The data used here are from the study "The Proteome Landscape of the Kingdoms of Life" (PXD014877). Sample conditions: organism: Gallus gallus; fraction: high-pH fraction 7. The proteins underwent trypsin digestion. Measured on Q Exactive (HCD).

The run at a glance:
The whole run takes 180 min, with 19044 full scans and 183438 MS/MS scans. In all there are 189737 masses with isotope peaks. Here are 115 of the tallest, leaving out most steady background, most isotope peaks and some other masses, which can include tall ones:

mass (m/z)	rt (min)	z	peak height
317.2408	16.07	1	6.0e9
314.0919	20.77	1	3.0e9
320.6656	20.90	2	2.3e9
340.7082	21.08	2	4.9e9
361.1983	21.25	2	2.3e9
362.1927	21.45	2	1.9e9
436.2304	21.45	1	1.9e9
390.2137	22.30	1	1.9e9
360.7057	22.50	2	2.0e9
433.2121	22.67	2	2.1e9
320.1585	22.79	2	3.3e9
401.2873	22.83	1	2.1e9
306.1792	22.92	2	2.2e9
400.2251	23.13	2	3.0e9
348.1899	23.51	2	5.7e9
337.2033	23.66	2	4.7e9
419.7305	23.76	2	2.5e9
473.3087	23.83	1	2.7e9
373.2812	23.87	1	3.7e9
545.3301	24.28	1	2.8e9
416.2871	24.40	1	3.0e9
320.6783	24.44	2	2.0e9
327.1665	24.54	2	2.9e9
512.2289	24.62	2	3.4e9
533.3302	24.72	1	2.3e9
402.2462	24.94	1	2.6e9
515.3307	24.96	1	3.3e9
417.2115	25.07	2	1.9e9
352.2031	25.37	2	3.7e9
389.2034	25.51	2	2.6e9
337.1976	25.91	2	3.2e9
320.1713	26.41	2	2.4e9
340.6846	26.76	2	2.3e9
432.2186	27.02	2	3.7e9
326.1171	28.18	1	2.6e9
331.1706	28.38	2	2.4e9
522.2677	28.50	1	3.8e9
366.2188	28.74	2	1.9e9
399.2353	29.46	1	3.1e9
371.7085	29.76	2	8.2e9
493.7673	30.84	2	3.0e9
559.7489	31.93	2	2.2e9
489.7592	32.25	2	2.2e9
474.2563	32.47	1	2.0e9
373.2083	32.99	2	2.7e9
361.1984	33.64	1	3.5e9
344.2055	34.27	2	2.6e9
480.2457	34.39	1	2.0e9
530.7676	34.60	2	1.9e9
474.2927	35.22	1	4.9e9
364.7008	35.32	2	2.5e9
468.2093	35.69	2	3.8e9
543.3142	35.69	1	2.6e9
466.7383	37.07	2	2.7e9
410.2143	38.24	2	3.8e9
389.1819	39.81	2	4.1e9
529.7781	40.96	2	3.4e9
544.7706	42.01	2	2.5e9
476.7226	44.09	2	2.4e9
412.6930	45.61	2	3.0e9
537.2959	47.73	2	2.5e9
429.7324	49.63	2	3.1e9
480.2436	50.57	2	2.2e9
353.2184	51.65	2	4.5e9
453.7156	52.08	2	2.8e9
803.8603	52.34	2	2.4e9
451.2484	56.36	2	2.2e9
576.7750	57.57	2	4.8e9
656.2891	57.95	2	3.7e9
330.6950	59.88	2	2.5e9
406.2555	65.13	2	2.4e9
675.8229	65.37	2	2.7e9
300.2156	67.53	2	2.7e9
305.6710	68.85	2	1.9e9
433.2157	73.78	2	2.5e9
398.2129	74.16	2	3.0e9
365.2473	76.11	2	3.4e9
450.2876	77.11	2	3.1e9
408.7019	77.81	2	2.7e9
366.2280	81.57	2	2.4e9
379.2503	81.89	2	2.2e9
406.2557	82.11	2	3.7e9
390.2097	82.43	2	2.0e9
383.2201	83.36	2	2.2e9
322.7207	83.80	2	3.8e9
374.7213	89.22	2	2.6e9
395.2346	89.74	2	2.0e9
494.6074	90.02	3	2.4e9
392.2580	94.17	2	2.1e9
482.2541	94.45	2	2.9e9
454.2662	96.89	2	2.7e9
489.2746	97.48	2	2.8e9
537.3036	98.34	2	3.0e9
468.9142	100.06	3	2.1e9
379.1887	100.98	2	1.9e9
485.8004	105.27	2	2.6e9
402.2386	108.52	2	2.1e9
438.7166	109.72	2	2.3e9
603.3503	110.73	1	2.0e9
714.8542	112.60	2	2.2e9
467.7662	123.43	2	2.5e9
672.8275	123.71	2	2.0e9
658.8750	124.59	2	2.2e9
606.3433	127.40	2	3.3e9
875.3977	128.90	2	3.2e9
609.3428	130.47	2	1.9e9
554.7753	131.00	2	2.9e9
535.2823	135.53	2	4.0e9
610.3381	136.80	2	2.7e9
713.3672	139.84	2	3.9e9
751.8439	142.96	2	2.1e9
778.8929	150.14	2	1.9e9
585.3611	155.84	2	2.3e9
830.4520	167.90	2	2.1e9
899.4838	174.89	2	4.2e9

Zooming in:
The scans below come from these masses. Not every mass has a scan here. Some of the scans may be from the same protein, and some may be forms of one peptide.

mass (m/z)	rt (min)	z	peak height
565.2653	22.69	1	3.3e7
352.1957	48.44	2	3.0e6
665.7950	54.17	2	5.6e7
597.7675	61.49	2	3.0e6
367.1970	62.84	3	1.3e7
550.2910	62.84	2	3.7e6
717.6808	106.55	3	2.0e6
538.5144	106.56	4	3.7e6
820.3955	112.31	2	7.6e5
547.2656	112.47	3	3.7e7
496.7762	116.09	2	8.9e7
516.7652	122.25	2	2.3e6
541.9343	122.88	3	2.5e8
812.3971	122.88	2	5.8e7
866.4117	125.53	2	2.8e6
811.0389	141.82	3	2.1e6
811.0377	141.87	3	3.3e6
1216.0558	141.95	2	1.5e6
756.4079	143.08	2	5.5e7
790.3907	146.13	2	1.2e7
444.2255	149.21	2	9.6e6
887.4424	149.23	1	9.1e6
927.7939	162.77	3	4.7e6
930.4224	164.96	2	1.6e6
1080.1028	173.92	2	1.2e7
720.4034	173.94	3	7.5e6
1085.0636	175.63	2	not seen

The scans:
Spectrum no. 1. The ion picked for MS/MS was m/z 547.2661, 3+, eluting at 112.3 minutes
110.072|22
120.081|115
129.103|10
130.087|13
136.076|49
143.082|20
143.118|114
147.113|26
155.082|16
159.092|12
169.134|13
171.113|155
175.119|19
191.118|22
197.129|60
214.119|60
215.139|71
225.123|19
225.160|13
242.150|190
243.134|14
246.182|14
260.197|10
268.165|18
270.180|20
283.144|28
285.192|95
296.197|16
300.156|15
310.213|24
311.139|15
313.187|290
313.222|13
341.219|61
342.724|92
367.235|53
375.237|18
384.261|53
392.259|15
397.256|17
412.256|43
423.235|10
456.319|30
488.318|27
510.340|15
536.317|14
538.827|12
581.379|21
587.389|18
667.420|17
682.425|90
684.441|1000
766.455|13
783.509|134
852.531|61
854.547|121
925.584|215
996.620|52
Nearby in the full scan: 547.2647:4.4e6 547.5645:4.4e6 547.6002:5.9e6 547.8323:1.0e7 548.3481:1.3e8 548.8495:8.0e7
Call: EAM(ox)EHPYFYPIVK [0.70]
From: Casein kinase II subunit alpha (CSNK2A1, P21868), if the peptide is right
Peak annotations:
- y1, 147.113
- y2, 246.182
- y4, 456.319
- y6, 766.455
- y1-H2O, 129.103
- y1-NH3, 130.087
- imm. H, 110.072
- imm. F, 120.081
- imm. Y, 136.076
Likely interfering peptide: ELGITALHIK, charge 2, m/z 547.83; its peaks: b2 243.134, y2 260.197, b3 300.156, y3 397.256, y4 510.340, y5 581.379, y6 682.425, y8 852.531

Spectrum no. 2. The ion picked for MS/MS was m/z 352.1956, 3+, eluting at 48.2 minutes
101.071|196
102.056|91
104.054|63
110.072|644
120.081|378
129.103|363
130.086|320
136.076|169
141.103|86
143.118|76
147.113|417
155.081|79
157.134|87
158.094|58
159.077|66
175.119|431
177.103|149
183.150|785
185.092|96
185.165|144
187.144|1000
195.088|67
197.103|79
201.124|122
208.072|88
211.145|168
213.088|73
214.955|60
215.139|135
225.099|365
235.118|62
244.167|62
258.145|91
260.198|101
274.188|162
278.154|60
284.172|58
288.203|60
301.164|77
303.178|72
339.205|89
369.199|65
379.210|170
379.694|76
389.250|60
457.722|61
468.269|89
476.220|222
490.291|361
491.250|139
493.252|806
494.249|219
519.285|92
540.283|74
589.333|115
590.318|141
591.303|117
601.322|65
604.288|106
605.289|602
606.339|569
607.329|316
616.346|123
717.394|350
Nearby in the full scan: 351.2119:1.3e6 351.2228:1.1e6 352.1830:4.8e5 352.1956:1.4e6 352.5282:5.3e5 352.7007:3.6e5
Call: LSHPATFGPK [0.55]
From: Small ribosomal subunit protein mS25 (MRPS25, E1BSI6), if the peptide is right
Peak annotations:
- y1, 147.113
- y2, 244.167
- y7, 717.394
- b2, 201.124
- y1-H2O, 129.103
- y1-NH3, 130.086
- imm. H, 110.072
- imm. F, 120.081

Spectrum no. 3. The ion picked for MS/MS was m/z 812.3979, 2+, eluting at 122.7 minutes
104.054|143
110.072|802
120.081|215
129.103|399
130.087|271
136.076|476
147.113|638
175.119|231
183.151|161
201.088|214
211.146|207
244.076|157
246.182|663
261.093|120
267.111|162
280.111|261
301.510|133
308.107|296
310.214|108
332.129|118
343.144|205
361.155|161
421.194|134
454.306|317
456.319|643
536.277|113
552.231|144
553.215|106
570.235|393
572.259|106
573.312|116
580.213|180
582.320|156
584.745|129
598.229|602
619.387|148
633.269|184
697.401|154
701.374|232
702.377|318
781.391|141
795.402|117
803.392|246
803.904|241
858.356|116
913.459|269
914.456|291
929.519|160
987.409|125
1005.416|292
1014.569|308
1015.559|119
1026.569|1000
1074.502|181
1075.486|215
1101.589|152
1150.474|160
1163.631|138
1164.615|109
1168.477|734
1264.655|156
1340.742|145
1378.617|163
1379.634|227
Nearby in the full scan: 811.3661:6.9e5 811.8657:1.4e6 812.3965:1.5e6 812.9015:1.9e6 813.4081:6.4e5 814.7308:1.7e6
Call: EAMEHPYFYPIVK [0.99]
From: Casein kinase II subunit alpha (CSNK2A1, P21868)
Peak annotations:
- y1, 147.113
- y2, 246.182
- y4, 456.319
- y5, 619.387
- y7, 929.519
- y8, 1026.569
- y9, 1163.631
- y9^2, 582.320
- b2, 201.088
- b3, 332.129
- b5, 598.229
- b7, 858.356
- b8, 1005.416
- b9, 1168.477
- b9^2, 584.745
- b10^2, 633.269
- b11, 1378.617
- y1-H2O, 129.103
- y1-NH3, 130.087
- b5-H2O, 580.213
- b8-H2O, 987.409
- b9-H2O, 1150.474
- a5, 570.235
- precursor-H2O^2, 803.392
- int PI-CO, 183.151
- int PI, 211.146
- int ME, 261.093
- int EH, 267.111
- int PIV, 310.214
- int PYFYPI, 781.391
- imm. M, 104.054
- imm. H, 110.072
- imm. F, 120.081
- imm. Y, 136.076

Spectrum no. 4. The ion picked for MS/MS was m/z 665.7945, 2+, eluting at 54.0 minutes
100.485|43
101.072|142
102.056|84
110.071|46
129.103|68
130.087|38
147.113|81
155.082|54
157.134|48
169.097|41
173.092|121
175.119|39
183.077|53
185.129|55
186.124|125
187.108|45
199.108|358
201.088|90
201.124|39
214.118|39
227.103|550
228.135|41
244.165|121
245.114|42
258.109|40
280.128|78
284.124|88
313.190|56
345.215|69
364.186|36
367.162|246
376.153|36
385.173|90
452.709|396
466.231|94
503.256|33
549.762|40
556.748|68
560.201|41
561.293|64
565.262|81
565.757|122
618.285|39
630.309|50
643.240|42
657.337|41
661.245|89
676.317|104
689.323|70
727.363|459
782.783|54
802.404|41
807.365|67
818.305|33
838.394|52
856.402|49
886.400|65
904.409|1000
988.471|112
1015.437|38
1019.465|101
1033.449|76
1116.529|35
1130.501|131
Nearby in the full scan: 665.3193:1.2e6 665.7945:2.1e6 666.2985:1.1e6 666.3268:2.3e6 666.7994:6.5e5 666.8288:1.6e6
Call: EAPEPMDTDTPK [0.99]
From: Signal transducer and activator of transcription (STAT1, A0A8V0YP10)
Peak annotations:
- y1, 147.113
- y2, 244.165
- y3, 345.215
- y5, 561.293
- y6, 676.317
- y7, 807.365
- y8, 904.409
- y8^2, 452.709
- y9, 1033.449
- y10, 1130.501
- y10^2, 565.757
- b2, 201.088
- y1-H2O, 129.103
- y1-NH3, 130.087
- y8-H2O, 886.400
- y9-H2O, 1015.437
- y10-H2O^2, 556.748
- b2-H2O, 183.077
- b3-H2O, 280.128
- a1, 102.056
- a2, 173.092
- int AP, 169.097
- int TP, 199.108
- int PE, 227.103
- int PMDTD, 560.201
Likely interfering peptide: LAQYEPPQEEK, charge 2, m/z 666.33; its peaks: b2 185.129, b3 313.190, y5 630.309, y6 727.363, y7 856.402, y8 1019.465

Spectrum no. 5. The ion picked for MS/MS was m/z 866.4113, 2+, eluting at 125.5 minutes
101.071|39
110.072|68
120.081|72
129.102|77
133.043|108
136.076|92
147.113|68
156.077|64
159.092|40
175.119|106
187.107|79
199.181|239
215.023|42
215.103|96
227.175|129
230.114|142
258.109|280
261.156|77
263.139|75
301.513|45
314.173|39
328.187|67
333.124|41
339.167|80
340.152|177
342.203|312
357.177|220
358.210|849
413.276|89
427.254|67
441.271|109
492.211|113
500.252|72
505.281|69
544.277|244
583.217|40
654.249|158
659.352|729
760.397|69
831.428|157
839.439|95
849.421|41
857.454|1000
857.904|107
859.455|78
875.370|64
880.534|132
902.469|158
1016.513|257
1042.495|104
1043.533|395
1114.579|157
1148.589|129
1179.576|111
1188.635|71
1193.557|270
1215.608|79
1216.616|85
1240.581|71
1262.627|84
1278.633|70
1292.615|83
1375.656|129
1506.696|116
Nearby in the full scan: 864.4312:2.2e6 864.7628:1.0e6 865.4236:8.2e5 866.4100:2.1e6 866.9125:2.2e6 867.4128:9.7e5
Call: QEVC(cam)TAWPTPGFPGGK [0.99]
From: vesicle-fusing ATPase (SPATA5, A0A8V0XJV9)
Peak annotations:
- y1, 147.113
- y3, 261.156
- y4, 358.210
- y5, 505.281
- y7, 659.352
- y8, 760.397
- y9, 857.454
- y10, 1043.533
- y11, 1114.579
- y12, 1215.608
- y13, 1375.656
- b2, 258.109
- b3, 357.177
- b7, 875.370
- y1-H2O, 129.102
- y2-NH3, 187.107
- y9-H2O, 839.439
- b3-H2O, 339.167
- b3-NH3, 340.152
- a1, 101.071
- a2, 230.114
- precursor-NH3^2, 857.904
- int C(cam)TA, 333.124
- int PTPGF, 500.252
- imm. F, 120.081
- imm. C(cam), 133.043
- imm. W, 159.092
- y12 M+1, 1216.616

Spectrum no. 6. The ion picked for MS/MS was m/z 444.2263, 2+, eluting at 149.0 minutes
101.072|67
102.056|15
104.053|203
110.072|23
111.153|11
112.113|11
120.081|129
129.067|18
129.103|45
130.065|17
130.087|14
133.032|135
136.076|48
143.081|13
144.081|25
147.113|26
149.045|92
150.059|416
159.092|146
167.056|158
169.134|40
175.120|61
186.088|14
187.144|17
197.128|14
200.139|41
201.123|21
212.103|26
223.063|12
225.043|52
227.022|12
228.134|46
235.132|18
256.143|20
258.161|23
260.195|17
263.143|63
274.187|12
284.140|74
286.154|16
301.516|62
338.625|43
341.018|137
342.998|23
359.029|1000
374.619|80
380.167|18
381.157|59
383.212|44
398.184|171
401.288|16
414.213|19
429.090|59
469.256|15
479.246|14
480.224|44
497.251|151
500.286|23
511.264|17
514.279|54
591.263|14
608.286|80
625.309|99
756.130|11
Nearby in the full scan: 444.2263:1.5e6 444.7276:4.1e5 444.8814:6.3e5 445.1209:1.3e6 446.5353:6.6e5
Call: NPWVQIM [0.95]
From: Small ribosomal subunit protein mS25 (MRPS25, E1BSI6)
Peak annotations:
- y1, 150.059
- y2, 263.143
- b2, 212.103
- b3, 398.184
- b4, 497.251
- b5, 625.309
- b3-NH3, 381.157
- b4-H2O, 479.246
- b4-NH3, 480.224
- b5-NH3, 608.286
- a4, 469.256
- int WVQ, 414.213
- int PWVQ, 511.264
- imm. Q, 101.072
- imm. M, 104.053
- imm. W, 159.092

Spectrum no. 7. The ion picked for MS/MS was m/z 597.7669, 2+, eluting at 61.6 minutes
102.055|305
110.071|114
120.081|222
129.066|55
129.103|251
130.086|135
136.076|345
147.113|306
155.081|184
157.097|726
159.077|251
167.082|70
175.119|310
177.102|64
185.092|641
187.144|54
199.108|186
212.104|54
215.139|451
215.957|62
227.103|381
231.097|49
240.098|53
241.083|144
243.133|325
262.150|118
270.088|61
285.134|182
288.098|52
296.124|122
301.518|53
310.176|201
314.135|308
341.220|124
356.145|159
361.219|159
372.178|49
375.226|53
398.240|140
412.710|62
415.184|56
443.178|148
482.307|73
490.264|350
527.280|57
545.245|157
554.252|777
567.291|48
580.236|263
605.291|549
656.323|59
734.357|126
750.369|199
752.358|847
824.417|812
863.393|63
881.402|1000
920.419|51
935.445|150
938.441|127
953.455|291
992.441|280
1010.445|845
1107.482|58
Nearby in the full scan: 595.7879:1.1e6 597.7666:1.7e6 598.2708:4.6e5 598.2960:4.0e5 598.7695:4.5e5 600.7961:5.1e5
Call: SPEEFDEVSR [0.99]
From: Signal transducer and activator of transcription (STAT1, A0A8V0YP10)
Peak annotations:
- y1, 175.119
- y2, 262.150
- y3, 361.219
- y4, 490.264
- y5, 605.291
- y6, 752.358
- y7, 881.402
- y8, 1010.445
- y9^2, 554.252
- b2, 185.092
- b3, 314.135
- b4, 443.178
- y7-H2O, 863.393
- y8-H2O, 992.441
- y9-H2O^2, 545.245
- b2-H2O, 167.082
- b3-H2O, 296.124
- a2, 157.097
- a4, 415.184
- int PE-CO, 199.108
- int PE, 227.103
- int PEE, 356.145
- imm. E, 102.055
- imm. F, 120.081

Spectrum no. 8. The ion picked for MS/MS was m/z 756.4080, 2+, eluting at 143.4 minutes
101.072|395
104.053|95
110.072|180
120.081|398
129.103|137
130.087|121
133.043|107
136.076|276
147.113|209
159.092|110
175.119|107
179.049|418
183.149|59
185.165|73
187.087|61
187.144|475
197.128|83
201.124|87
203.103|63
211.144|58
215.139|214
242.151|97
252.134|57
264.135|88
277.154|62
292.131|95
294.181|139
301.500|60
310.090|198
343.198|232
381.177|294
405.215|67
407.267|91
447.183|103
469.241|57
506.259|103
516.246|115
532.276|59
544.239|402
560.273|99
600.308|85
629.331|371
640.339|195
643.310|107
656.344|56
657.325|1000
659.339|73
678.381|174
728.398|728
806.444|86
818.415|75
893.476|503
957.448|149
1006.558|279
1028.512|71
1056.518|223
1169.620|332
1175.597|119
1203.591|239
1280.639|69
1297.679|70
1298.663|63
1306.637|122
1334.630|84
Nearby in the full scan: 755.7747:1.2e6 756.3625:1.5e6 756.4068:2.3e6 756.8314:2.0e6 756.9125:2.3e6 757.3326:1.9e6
Call: TLQYLSQGDVIFK [0.99]
From: Small ribosomal subunit protein mS25 (MRPS25, E1BSI6)
Peak annotations:
- y1, 147.113
- y2, 294.181
- y3, 407.267
- y6, 678.381
- y7, 806.444
- y8, 893.476
- y9, 1006.558
- y10, 1169.620
- y11, 1297.679
- b2, 215.139
- b3, 343.198
- b4, 506.259
- y1-H2O, 129.103
- y1-NH3, 130.087
- y2-NH3, 277.154
- y11-H2O^2, 640.339
- b2-H2O, 197.128
- a2, 187.144
- int LQY, 405.215
- imm. Q, 101.072
- imm. F, 120.081
- imm. Y, 136.076

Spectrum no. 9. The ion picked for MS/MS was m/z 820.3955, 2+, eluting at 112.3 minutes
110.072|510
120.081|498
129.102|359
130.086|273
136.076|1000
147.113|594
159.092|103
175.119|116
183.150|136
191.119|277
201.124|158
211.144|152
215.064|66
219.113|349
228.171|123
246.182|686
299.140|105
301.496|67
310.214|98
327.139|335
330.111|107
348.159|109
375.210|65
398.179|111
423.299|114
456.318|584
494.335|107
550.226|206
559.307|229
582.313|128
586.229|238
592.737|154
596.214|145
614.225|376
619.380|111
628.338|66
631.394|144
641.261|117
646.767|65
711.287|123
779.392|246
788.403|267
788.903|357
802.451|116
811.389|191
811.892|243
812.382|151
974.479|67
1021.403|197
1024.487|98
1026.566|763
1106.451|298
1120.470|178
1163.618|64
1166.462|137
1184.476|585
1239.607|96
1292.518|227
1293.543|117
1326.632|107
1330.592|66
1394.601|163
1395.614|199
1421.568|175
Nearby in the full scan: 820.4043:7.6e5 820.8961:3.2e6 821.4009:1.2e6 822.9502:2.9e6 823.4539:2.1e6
Relative to scan 3, this peptide measures about 16.00 Da heavier. Shared peaks include that scan's y1, y2, y4, y5, y8, y9 and y9^2. Moved by the same mass, divided by the ion's charge: scan 3's b5 to 614.225, b8 to 1021.403, b9 to 1184.476, b9^2 to 592.737, b10^2 to 641.261.
Call: EAM(ox)EHPYFYPIVK [0.99]
From: Casein kinase II subunit alpha (CSNK2A1, P21868)
Peak annotations:
- y1, 147.113
- y2, 246.182
- y4, 456.318
- y5, 619.380
- y8, 1026.566
- y9, 1163.618
- y9^2, 582.313
- b5, 614.225
- b6, 711.287
- b8, 1021.403
- b9, 1184.476
- b9^2, 592.737
- b10^2, 641.261
- b11, 1394.601
- y1-H2O, 129.102
- y1-NH3, 130.086
- y2-H2O, 228.171
- y6-NH3^2, 375.210
- b3-H2O, 330.111
- b5-CH4SO, 550.226
- b5-H2O, 596.214
- b9-CH4SO, 1120.470
- b9-H2O, 1166.462
- a5, 586.229
- precursor-H2O^2, 811.389
- precursor-NH3^2, 811.892
- int PI-CO, 183.150
- int PI, 211.144
- int PIV, 310.214
- int HPY, 398.179
- imm. H, 110.072
- imm. F, 120.081
- imm. Y, 136.076
- b11 M+1, 1395.614

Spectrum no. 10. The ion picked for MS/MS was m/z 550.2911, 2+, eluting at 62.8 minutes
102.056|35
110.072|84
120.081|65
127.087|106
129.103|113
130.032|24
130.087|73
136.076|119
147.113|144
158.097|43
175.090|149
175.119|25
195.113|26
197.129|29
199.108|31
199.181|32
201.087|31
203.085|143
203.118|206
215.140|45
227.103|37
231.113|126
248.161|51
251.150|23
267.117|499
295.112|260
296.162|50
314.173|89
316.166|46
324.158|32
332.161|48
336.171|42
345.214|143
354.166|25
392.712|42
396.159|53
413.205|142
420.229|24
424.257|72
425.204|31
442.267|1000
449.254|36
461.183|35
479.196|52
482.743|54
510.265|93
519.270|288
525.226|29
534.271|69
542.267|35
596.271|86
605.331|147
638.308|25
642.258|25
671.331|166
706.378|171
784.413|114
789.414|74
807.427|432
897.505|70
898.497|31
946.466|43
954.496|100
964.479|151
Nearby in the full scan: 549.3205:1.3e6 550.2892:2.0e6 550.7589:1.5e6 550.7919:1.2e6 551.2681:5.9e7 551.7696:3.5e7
Call: AMIIHNC(cam)LK [0.99]
From: Signal transducer and activator of transcription (STAT1, A0A8V0YP10)
Peak annotations:
- y1, 147.113
- y3, 420.229
- y4, 534.271
- y5, 671.331
- y5^2, 336.171
- y6, 784.413
- y6^2, 392.712
- y7, 897.505
- y7^2, 449.254
- b2, 203.085
- y1-H2O, 129.103
- y1-NH3, 130.087
- a2, 175.090
- imm. H, 110.072

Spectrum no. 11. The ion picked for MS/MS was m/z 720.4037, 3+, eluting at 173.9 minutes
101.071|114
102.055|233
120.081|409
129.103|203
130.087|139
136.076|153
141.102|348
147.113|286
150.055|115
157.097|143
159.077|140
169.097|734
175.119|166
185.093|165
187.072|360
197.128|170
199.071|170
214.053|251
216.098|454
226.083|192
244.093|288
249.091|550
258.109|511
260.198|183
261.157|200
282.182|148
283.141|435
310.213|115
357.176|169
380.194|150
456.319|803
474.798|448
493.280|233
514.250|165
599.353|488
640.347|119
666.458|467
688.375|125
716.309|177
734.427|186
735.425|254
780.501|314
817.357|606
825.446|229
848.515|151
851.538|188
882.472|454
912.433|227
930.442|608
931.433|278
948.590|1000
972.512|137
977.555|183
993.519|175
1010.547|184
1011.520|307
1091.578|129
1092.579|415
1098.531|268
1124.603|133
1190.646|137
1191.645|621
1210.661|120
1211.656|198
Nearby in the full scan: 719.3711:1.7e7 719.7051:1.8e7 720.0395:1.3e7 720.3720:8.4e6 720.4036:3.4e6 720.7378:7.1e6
Call: TPSTDLSDIPALPANPIPVIK [0.99]
From: polynucleotide adenylyltransferase (O73841)
Peak annotations:
- y1, 147.113
- y2, 260.198
- y4, 456.319
- y6, 666.458
- y7, 780.501
- y8, 851.538
- y9, 948.590
- y9^2, 474.798
- b8, 817.357
- b9, 930.442
- b11, 1098.531
- y1-H2O, 129.103
- y1-NH3, 130.087
- b9-H2O, 912.433
- int IPA, 282.182
- int PAN, 283.141
- int IPV, 310.213
- int PANP, 380.194
- int PANPI, 493.280
- int PSTDL, 514.250

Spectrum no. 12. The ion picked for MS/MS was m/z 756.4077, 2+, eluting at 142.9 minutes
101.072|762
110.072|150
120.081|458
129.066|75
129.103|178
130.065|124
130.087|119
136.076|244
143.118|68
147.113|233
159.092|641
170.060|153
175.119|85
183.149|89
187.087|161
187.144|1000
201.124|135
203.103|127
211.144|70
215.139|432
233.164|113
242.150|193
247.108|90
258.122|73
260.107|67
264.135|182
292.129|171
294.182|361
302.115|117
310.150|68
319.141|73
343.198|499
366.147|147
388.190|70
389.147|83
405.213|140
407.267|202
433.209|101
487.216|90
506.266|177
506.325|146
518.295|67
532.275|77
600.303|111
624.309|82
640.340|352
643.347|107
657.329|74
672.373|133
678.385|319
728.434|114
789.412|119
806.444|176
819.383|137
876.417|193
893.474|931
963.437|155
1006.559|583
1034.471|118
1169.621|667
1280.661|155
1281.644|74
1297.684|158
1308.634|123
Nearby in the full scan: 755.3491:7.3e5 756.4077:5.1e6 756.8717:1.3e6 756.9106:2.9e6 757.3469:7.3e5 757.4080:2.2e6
Same precursor as scan 8. Shared peaks include that scan's y2, y3, y6, y7, y8, y9, y10 and y11.
Call: TLQYLSQGDVIFK [0.99]
From: Small ribosomal subunit protein mS25 (MRPS25, E1BSI6)
Peak annotations:
- y1, 147.113
- y2, 294.182
- y3, 407.267
- y6, 678.385
- y7, 806.444
- y8, 893.474
- y9, 1006.559
- y10, 1169.621
- y11, 1297.684
- b2, 215.139
- b3, 343.198
- b4, 506.266
- y1-H2O, 129.103
- y1-NH3, 130.087
- y7-NH3, 789.412
- y11-NH3, 1280.661
- y11-H2O^2, 640.340
- a2, 187.144
- int LS, 201.124
- int LQ, 242.150
- int QY-CO, 264.135
- int QY, 292.129
- int LQY, 405.213
- int LQYL, 518.295
- imm. Q, 101.072
- imm. F, 120.081
- imm. Y, 136.076

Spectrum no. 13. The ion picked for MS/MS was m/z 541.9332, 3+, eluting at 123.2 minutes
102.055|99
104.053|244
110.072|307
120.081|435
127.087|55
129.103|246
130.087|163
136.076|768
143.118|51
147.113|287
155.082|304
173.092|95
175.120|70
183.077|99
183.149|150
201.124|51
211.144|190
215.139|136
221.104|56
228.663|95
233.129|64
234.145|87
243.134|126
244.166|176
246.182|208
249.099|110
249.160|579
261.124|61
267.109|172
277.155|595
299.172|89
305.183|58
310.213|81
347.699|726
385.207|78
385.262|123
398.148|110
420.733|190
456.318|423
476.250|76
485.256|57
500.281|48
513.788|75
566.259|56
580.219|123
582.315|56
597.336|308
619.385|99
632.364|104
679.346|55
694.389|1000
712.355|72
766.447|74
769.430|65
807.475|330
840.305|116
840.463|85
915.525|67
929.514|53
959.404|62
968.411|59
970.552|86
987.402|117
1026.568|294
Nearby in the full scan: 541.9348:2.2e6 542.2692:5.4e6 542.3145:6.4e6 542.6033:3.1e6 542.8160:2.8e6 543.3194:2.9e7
The same neutral mass as scan 3, in a different charge state and at about the same time. Recurring here: scan 3's y1, y2, y4, y5, y7, y8 and y9^2.
Call: EAMEHPYFYPIVK [0.99]
From: Casein kinase II subunit alpha (CSNK2A1, P21868)
Peak annotations:
- y1, 147.113
- y2, 246.182
- y4, 456.318
- y4^2, 228.663
- y5, 619.385
- y6, 766.447
- y7, 929.514
- y8, 1026.568
- y8^2, 513.788
- y9^2, 582.315
- y11^2, 712.355
- y1-H2O, 129.103
- y1-NH3, 130.087
- b2-H2O, 183.077
- b5-H2O, 580.219
- b8-H2O, 987.402
- a1, 102.055
- a2, 173.092
- int PIV, 310.213
- int MEH, 398.148
- imm. M, 104.053
- imm. H, 110.072
- imm. F, 120.081
- imm. Y, 136.076
Likely interfering peptide: IYLPPDLPR, charge 2, m/z 542.31; its peaks: y1 175.120, b2 277.155, y4 500.281, y5 597.336, y6 694.389, y7 807.475

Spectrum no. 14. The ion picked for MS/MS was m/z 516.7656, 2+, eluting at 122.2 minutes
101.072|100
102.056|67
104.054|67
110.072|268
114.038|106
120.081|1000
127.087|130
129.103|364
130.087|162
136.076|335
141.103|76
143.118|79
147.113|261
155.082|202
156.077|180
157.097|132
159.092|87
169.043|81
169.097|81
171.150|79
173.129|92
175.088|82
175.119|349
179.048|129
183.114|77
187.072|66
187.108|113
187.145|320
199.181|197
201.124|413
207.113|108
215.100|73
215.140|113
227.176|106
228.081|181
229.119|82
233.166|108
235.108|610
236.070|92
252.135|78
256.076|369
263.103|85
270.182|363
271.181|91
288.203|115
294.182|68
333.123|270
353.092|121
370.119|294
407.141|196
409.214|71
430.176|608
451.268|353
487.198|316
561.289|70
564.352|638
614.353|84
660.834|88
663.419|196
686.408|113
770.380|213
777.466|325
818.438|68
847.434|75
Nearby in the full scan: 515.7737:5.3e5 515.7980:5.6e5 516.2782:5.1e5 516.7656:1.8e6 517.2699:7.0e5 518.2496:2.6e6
Call: GVLLYGPPGC(cam) [0.90]
From: vesicle-fusing ATPase (SPATA5, A0A8V0XJV9) (or a close relative)
Peak annotations:
- y1, 179.048
- y2, 236.070
- y3, 333.123
- y4, 430.176
- y5, 487.198
- b2, 157.097
- b3, 270.182
- a2, 129.103
- int GPP, 252.135
- imm. Y, 136.076

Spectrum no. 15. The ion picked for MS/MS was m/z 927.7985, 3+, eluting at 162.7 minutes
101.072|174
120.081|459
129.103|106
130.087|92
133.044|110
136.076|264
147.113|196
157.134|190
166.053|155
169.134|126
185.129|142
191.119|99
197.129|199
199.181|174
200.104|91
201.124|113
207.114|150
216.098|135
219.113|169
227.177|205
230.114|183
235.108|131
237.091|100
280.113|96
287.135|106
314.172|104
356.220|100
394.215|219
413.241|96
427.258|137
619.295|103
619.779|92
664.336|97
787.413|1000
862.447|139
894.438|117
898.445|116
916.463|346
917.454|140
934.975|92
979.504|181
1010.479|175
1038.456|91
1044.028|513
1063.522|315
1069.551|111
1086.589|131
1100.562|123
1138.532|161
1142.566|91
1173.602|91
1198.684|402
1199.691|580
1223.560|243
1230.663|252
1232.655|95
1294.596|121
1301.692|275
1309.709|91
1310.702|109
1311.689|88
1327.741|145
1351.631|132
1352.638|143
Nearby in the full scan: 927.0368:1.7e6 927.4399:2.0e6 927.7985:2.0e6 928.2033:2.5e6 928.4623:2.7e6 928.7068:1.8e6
Call: ILNSAQLSNQMEVGGVQNTMTGMLDK at M+2 [0.85]
From: Signal transducer and activator of transcription (STAT1, A0A8V0YP10)
Peak annotations:
- y1, 147.113
- y6, 664.336
- y9, 1010.479
- y10, 1138.532
- y11^2, 619.295
- y12, 1294.596
- y13, 1351.631
- b2, 227.177
- b10, 1069.551
- y1-H2O, 129.103
- y1-NH3, 130.087
- a2, 199.181
- imm. Q, 101.072
- y13 M+1, 1352.638

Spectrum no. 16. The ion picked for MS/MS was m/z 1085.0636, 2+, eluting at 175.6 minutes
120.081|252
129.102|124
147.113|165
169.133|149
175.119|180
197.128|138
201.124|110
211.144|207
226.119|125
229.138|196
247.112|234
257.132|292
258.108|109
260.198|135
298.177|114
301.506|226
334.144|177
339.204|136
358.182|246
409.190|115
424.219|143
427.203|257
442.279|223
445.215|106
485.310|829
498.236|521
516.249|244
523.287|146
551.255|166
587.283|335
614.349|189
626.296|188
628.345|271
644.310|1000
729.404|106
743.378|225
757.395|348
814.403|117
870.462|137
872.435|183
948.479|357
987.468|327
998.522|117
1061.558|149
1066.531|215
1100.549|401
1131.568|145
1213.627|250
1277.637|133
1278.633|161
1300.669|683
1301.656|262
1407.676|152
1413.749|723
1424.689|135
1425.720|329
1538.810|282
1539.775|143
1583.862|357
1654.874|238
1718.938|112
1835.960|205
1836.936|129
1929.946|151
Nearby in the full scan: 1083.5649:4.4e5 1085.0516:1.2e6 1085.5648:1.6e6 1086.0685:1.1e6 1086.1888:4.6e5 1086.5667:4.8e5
Call: M(ox)VSPSILFFDEIDALAVER at M+1 [0.25] or DRGRPFQGQLSGLYYNGLK [0.25]
From: vesicle-fusing ATPase (SPATA5, A0A8V0XJV9), if the peptide is right
Peak annotations, assuming the first:
- y1, 175.119
- y11, 1277.637
- y12, 1424.689
- b2, 247.112
- b3, 334.144
- y9-NH3, 998.522
- y12-NH3, 1407.676
- imm. F, 120.081
- y11 M+1, 1278.633

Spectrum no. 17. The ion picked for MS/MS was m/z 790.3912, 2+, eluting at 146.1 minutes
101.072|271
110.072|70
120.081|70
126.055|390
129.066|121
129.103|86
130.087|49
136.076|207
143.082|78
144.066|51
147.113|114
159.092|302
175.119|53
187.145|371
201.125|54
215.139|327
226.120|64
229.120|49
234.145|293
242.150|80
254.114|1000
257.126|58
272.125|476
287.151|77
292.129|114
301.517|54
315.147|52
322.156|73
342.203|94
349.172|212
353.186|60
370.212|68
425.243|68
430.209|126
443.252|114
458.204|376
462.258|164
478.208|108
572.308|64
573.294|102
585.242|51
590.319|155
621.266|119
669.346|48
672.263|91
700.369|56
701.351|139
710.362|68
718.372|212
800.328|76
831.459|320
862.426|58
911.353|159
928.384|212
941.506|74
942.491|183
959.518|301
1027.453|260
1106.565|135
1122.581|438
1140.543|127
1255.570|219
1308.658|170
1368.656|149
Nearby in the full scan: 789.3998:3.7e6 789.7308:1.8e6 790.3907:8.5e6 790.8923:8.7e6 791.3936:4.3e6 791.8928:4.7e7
Call: (ac)-TQWYQLQQLDSK [0.99]
From: Signal transducer and activator of transcription (STAT1, A0A8V0YP10)
Peak annotations:
- y1, 147.113
- y2, 234.145
- y3, 349.172
- y4, 462.258
- y5, 590.319
- y6, 718.372
- y7, 831.459
- y8, 959.518
- y9, 1122.581
- y10, 1308.658
- b1, 144.066
- b2, 272.125
- b3, 458.204
- b4, 621.266
- y1-H2O, 129.103
- y1-NH3, 130.087
- y5-H2O, 572.308
- y5-NH3, 573.294
- y6-H2O, 700.369
- y6-NH3, 701.351
- y8-H2O, 941.506
- y8-NH3, 942.491
- b2-H2O, 254.114
- a3, 430.209
- int LD-CO, 201.125
- int LD, 229.120
- int QL, 242.150
- int QQ, 257.126
- int QW-CO, 287.151
- int YQ, 292.129
- int QW, 315.147
- int QLQ, 370.212
- int QWY, 478.208
- imm. Q, 101.072
- imm. Y, 136.076
- imm. W, 159.092

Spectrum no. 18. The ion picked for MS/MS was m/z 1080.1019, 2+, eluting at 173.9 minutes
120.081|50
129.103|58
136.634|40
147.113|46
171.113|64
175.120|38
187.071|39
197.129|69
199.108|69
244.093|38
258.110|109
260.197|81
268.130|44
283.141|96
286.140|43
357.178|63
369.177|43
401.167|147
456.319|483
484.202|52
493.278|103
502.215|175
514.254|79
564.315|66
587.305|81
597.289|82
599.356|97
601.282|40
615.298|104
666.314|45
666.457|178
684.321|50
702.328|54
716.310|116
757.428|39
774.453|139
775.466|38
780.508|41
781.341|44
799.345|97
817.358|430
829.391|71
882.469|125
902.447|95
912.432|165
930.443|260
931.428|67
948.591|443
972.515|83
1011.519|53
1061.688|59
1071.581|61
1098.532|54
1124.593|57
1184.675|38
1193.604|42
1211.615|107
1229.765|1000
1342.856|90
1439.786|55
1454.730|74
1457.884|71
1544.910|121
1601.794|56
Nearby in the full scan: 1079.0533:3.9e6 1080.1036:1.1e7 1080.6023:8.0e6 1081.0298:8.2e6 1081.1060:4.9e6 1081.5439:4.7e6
Same neutral mass as scan 11, at another charge and at about the same time. The peaks in common include that scan's b9, b11, y1, y2, y4, y6, y7 and y9.
Call: TPSTDLSDIPALPANPIPVIK [0.99]
From: polynucleotide adenylyltransferase (O73841)
Peak annotations:
- y1, 147.113
- y2, 260.197
- y4, 456.319
- y6, 666.457
- y7, 780.508
- y9, 948.591
- y12, 1229.765
- y13, 1342.856
- y14, 1457.884
- y15, 1544.910
- b2, 199.108
- b3, 286.140
- b5, 502.215
- b6, 615.298
- b7, 702.328
- b8, 817.358
- b9, 930.443
- b11, 1098.532
- b12, 1211.615
- y1-H2O, 129.103
- b3-H2O, 268.130
- b4-H2O, 369.177
- b5-H2O, 484.202
- b6-H2O, 597.289
- b7-H2O, 684.321
- b8-H2O, 799.345
- b9-H2O, 912.432
- b12-H2O, 1193.604
- a2, 171.113
- a6, 587.305
- a9, 902.447
- precursor-NH3^2, 1071.581
- int PV, 197.129
- int PAN, 283.141
- int PSTD, 401.167
- int PANPI, 493.278
- int PSTDL, 514.254
- int PALPAN, 564.315
- int PSTDLS, 601.282

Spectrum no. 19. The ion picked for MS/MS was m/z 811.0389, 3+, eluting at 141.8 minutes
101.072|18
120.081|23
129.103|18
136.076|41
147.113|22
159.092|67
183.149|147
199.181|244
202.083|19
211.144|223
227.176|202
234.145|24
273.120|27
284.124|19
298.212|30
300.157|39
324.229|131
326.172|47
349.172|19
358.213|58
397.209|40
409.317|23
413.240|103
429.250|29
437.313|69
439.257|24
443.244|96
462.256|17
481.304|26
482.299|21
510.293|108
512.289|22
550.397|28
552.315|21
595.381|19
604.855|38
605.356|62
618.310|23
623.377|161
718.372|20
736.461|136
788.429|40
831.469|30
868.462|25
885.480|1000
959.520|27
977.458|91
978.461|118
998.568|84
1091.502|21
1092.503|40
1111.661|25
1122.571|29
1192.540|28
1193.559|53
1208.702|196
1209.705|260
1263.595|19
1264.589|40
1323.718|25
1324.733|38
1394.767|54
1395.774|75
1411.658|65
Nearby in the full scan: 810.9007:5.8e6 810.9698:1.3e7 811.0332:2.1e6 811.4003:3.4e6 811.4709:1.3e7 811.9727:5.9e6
Relative to scan 17, this peptide measures about 851.33 Da heavier. The peaks in common include scan 17's y1, y2, y3, y4, y6, y8 and y9.
Call: SGGAVC(cam)SSGMTQWYQLQQLDSK [0.90]
From: Signal transducer and activator of transcription (STAT1, A0A8V0YP10)
Peak annotations:
- y1, 147.113
- y2, 234.145
- y3, 349.172
- y4, 462.256
- y6, 718.372
- y8, 959.520
- y9, 1122.571
- b3, 202.083
- b4, 273.120
- y1-H2O, 129.103
- imm. Q, 101.072
- imm. Y, 136.076
- imm. W, 159.092
Likely interfering peptide: IIADPLLPPQSSTLR, charge 2, m/z 810.97; its peaks: b2 227.176, b3 298.212, b4 413.240, b5 510.293, b6 623.377, b7 736.461, y7 788.429, y8 885.480, y9 998.568, y11 1208.702, y13 1394.767

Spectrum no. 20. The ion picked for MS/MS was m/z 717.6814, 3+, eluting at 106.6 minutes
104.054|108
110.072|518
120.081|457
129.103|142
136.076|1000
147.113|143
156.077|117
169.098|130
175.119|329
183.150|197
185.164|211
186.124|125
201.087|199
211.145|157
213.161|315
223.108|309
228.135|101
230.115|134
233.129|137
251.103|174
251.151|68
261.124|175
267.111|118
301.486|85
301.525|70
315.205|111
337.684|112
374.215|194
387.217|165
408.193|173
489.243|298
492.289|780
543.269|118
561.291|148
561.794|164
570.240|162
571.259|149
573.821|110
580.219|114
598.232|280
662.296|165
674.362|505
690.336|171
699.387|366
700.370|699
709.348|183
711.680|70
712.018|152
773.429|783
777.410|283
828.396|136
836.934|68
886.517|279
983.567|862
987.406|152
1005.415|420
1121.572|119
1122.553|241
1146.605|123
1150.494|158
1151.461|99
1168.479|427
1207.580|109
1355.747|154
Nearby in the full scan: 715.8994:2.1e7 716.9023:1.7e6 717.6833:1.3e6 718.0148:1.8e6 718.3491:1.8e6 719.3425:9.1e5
Relative to scan 3, the neutral mass is about 527.24 Da heavier. Shared peaks include that scan's b2, b5, b8 and b9. Shifted by that mass: that scan's y1 to 674.362 (y5 here), y2 to 773.429 (y6 here), y4 to 983.567 (y8 here).
Call: EAMEHPYFYPIVK(cam)DQAR [0.90]
From: Casein kinase II subunit alpha (CSNK2A1, P21868)
Peak annotations:
- y1, 175.119
- y3, 374.215
- y4, 489.243
- y5, 674.362
- y5^2, 337.684
- y6, 773.429
- y6^2, 387.217
- y7, 886.517
- y8, 983.567
- y8^2, 492.289
- y9^2, 573.821
- y12^2, 777.410
- b2, 201.087
- b5, 598.232
- b8, 1005.415
- b9, 1168.479
- y13-H2O^2, 836.934
- b5-H2O, 580.219
- b8-H2O, 987.406
- a5, 570.240
- precursor-H2O^3, 711.680
- int PI-CO, 183.150
- int IV-CO, 185.164
- int PI, 211.145
- int IV, 213.161
- int PY-CO, 233.129
- int PY, 261.124
- int EH, 267.111
- int PYF, 408.193
- int PYFY, 571.259
- imm. M, 104.054
- imm. H, 110.072
- imm. F, 120.081
- imm. Y, 136.076
- precursor-H2O^3 M+1, 712.018

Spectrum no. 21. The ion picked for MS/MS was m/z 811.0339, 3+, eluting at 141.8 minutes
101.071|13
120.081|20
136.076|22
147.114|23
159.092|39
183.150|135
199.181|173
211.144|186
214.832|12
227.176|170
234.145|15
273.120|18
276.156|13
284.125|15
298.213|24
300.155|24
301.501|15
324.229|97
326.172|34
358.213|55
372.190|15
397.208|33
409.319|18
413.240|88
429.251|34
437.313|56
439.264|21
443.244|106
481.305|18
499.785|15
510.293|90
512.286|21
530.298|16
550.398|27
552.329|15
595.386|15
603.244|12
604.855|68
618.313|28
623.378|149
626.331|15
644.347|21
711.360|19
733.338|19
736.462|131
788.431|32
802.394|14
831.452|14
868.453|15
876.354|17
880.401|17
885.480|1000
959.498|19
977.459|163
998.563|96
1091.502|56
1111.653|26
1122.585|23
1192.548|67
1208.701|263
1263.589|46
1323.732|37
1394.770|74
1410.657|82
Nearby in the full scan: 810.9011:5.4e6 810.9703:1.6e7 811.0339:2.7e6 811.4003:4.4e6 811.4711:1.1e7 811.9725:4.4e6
The same precursor as scan 19 and at about the same time. Shared peaks include that scan's b4, y1, y2, y8 and y9.
Call: SGGAVC(cam)SSGMTQWYQLQQLDSK [0.90]
From: Signal transducer and activator of transcription (STAT1, A0A8V0YP10)
Peak annotations:
- y1, 147.114
- y2, 234.145
- y7, 831.452
- y8, 959.498
- y9, 1122.585
- b4, 273.120
- b5, 372.190
- imm. Q, 101.071
- imm. Y, 136.076
- imm. W, 159.092
Likely interfering peptide: PLFATNPFDQDVEK, charge 2, m/z 810.90; its peaks: b2 211.144, y2 276.156, b3 358.213, b4 429.251, b5 530.298, y5 618.313, y6 733.338, y7 880.401, y8 977.459, y9 1091.502, y10 1192.548, y11 1263.589, y12 1410.657

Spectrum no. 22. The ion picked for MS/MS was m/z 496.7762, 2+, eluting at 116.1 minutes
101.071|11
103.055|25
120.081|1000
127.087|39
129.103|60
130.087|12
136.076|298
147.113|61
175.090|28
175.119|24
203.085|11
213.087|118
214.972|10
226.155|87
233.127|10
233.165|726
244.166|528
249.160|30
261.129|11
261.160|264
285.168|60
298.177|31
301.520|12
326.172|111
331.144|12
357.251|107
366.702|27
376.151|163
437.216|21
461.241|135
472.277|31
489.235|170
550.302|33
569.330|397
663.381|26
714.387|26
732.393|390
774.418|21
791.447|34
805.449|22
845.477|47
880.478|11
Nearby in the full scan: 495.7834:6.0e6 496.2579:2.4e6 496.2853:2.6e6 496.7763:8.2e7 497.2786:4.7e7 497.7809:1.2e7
Call: FLYPDIPK [0.99]
From: Signal transducer and activator of transcription (STAT1, A0A8V0YP10)
Peak annotations:
- y1, 147.113
- y2, 244.166
- y3, 357.251
- y4, 472.277
- y5, 569.330
- y5^2, 285.168
- y6, 732.393
- y6^2, 366.702
- y7, 845.477
- b2, 261.160
- y1-H2O, 129.103
- y1-NH3, 130.087
- y2-H2O, 226.155
- y6-H2O, 714.387
- a2, 233.165
- int PD, 213.087
- int PDI, 326.172
- int YPD, 376.151
- int LYPD, 489.235
- imm. F, 120.081
- imm. Y, 136.076

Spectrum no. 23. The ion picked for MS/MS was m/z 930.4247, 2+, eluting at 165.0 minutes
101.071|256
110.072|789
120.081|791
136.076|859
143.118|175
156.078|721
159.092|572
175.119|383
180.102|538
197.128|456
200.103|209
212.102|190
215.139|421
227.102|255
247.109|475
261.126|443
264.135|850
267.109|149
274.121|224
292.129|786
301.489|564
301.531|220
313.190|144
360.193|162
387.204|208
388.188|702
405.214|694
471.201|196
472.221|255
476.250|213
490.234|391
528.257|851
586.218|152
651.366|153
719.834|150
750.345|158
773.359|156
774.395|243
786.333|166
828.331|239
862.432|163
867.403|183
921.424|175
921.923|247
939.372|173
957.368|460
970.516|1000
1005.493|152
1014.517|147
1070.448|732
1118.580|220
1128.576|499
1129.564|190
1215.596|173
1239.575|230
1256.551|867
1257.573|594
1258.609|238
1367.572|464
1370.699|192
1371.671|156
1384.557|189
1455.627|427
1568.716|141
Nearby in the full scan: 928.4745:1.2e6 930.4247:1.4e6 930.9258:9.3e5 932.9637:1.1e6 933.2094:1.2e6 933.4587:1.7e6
Call: QYLAQWLENQDWEH [0.99]
From: Signal transducer and activator of transcription (STAT1, A0A8V0YP10)
Peak annotations:
- y1, 156.078
- y3, 471.201
- y4, 586.218
- y6, 828.331
- y7, 957.368
- y8, 1070.448
- y9, 1256.551
- y11, 1455.627
- y12, 1568.716
- b2, 292.129
- b3, 405.214
- b4, 476.250
- y2-H2O, 267.109
- y7-H2O, 939.372
- y10-NH3, 1367.572
- b2-H2O, 274.121
- b3-H2O, 387.204
- b3-NH3, 388.188
- b6-NH3, 773.359
- b8-H2O, 1014.517
- b10-NH3, 1257.573
- a1, 101.071
- a2, 264.135
- precursor-H2O^2, 921.424
- precursor-NH3^2, 921.923
- int AQ, 200.103
- int LAQ, 313.190
- imm. H, 110.072
- imm. Y, 136.076
- imm. W, 159.092

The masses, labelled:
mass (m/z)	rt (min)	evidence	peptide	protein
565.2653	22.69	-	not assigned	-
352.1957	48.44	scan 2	LSHPATFGPK (uncertain)	MRPS25, if the peptide is right
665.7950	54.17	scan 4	EAPEPMDTDTPK	STAT1
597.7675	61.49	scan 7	SPEEFDEVSR	STAT1
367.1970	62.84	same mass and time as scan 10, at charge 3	AMIIHNC(cam)LK	STAT1
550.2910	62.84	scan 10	AMIIHNC(cam)LK	STAT1
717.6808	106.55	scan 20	EAMEHPYFYPIVK(cam)DQAR	CSNK2A1
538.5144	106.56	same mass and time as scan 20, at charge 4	EAMEHPYFYPIVK(cam)DQAR	CSNK2A1
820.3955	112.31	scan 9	EAM(ox)EHPYFYPIVK	CSNK2A1
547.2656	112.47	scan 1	EAM(ox)EHPYFYPIVK (uncertain)	CSNK2A1, if the peptide is right
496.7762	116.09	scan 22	FLYPDIPK	STAT1
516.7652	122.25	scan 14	GVLLYGPPGC(cam)	SPATA5 (or a close relative)
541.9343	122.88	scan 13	EAMEHPYFYPIVK	CSNK2A1
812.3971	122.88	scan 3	EAMEHPYFYPIVK	CSNK2A1
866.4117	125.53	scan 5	QEVC(cam)TAWPTPGFPGGK	SPATA5
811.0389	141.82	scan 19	SGGAVC(cam)SSGMTQWYQLQQLDSK	STAT1
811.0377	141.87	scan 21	SGGAVC(cam)SSGMTQWYQLQQLDSK	STAT1
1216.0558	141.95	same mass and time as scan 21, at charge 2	SGGAVC(cam)SSGMTQWYQLQQLDSK	STAT1
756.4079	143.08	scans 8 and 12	TLQYLSQGDVIFK	MRPS25
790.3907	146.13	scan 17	(ac)-TQWYQLQQLDSK	STAT1
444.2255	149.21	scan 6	NPWVQIM	MRPS25
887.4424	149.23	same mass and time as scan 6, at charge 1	NPWVQIM	MRPS25
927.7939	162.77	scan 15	ILNSAQLSNQMEVGGVQNTMTGMLDK at M+2	STAT1
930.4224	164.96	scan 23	QYLAQWLENQDWEH	STAT1
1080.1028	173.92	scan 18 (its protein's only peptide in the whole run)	TPSTDLSDIPALPANPIPVIK	polynucleotide adenylyltransferase (O73841) (rests on one peptide)
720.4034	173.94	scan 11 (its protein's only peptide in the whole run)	TPSTDLSDIPALPANPIPVIK	polynucleotide adenylyltransferase (O73841) (rests on one peptide)
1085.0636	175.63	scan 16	M(ox)VSPSILFFDEIDALAVER at M+1 (only a guess)	SPATA5, if the peptide is right

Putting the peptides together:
- Scans 3, 9, 13 and 20: 2 peptides of Casein kinase II subunit alpha (CSNK2A1, P21868). These scans cover residues 317-333 of its 391 residues. Scan 1 may belong here too.
- Scans 4, 7, 10, 15, 17, 19, 21, 22 and 23: 8 peptides of Signal transducer and activator of transcription (STAT1, A0A8V0YP10). These scans cover residues 18-39, 58-71, 128-136, 141-166, 694-701, 714-725 and 755-764 of its 781 residues.
- Scans 5 and 14: 2 peptides of vesicle-fusing ATPase (SPATA5, A0A8V0XJV9). These scans cover residues 180-195 and 742-751 of its 989 residues. 1 of the peptides could also come from a close relative. Scan 16 may belong here too.
- Scans 6, 8 and 12: 2 peptides of Small ribosomal subunit protein mS25 (MRPS25, E1BSI6). These scans cover residues 12-24 and 59-65 of its 173 residues. Scan 2 may belong here too.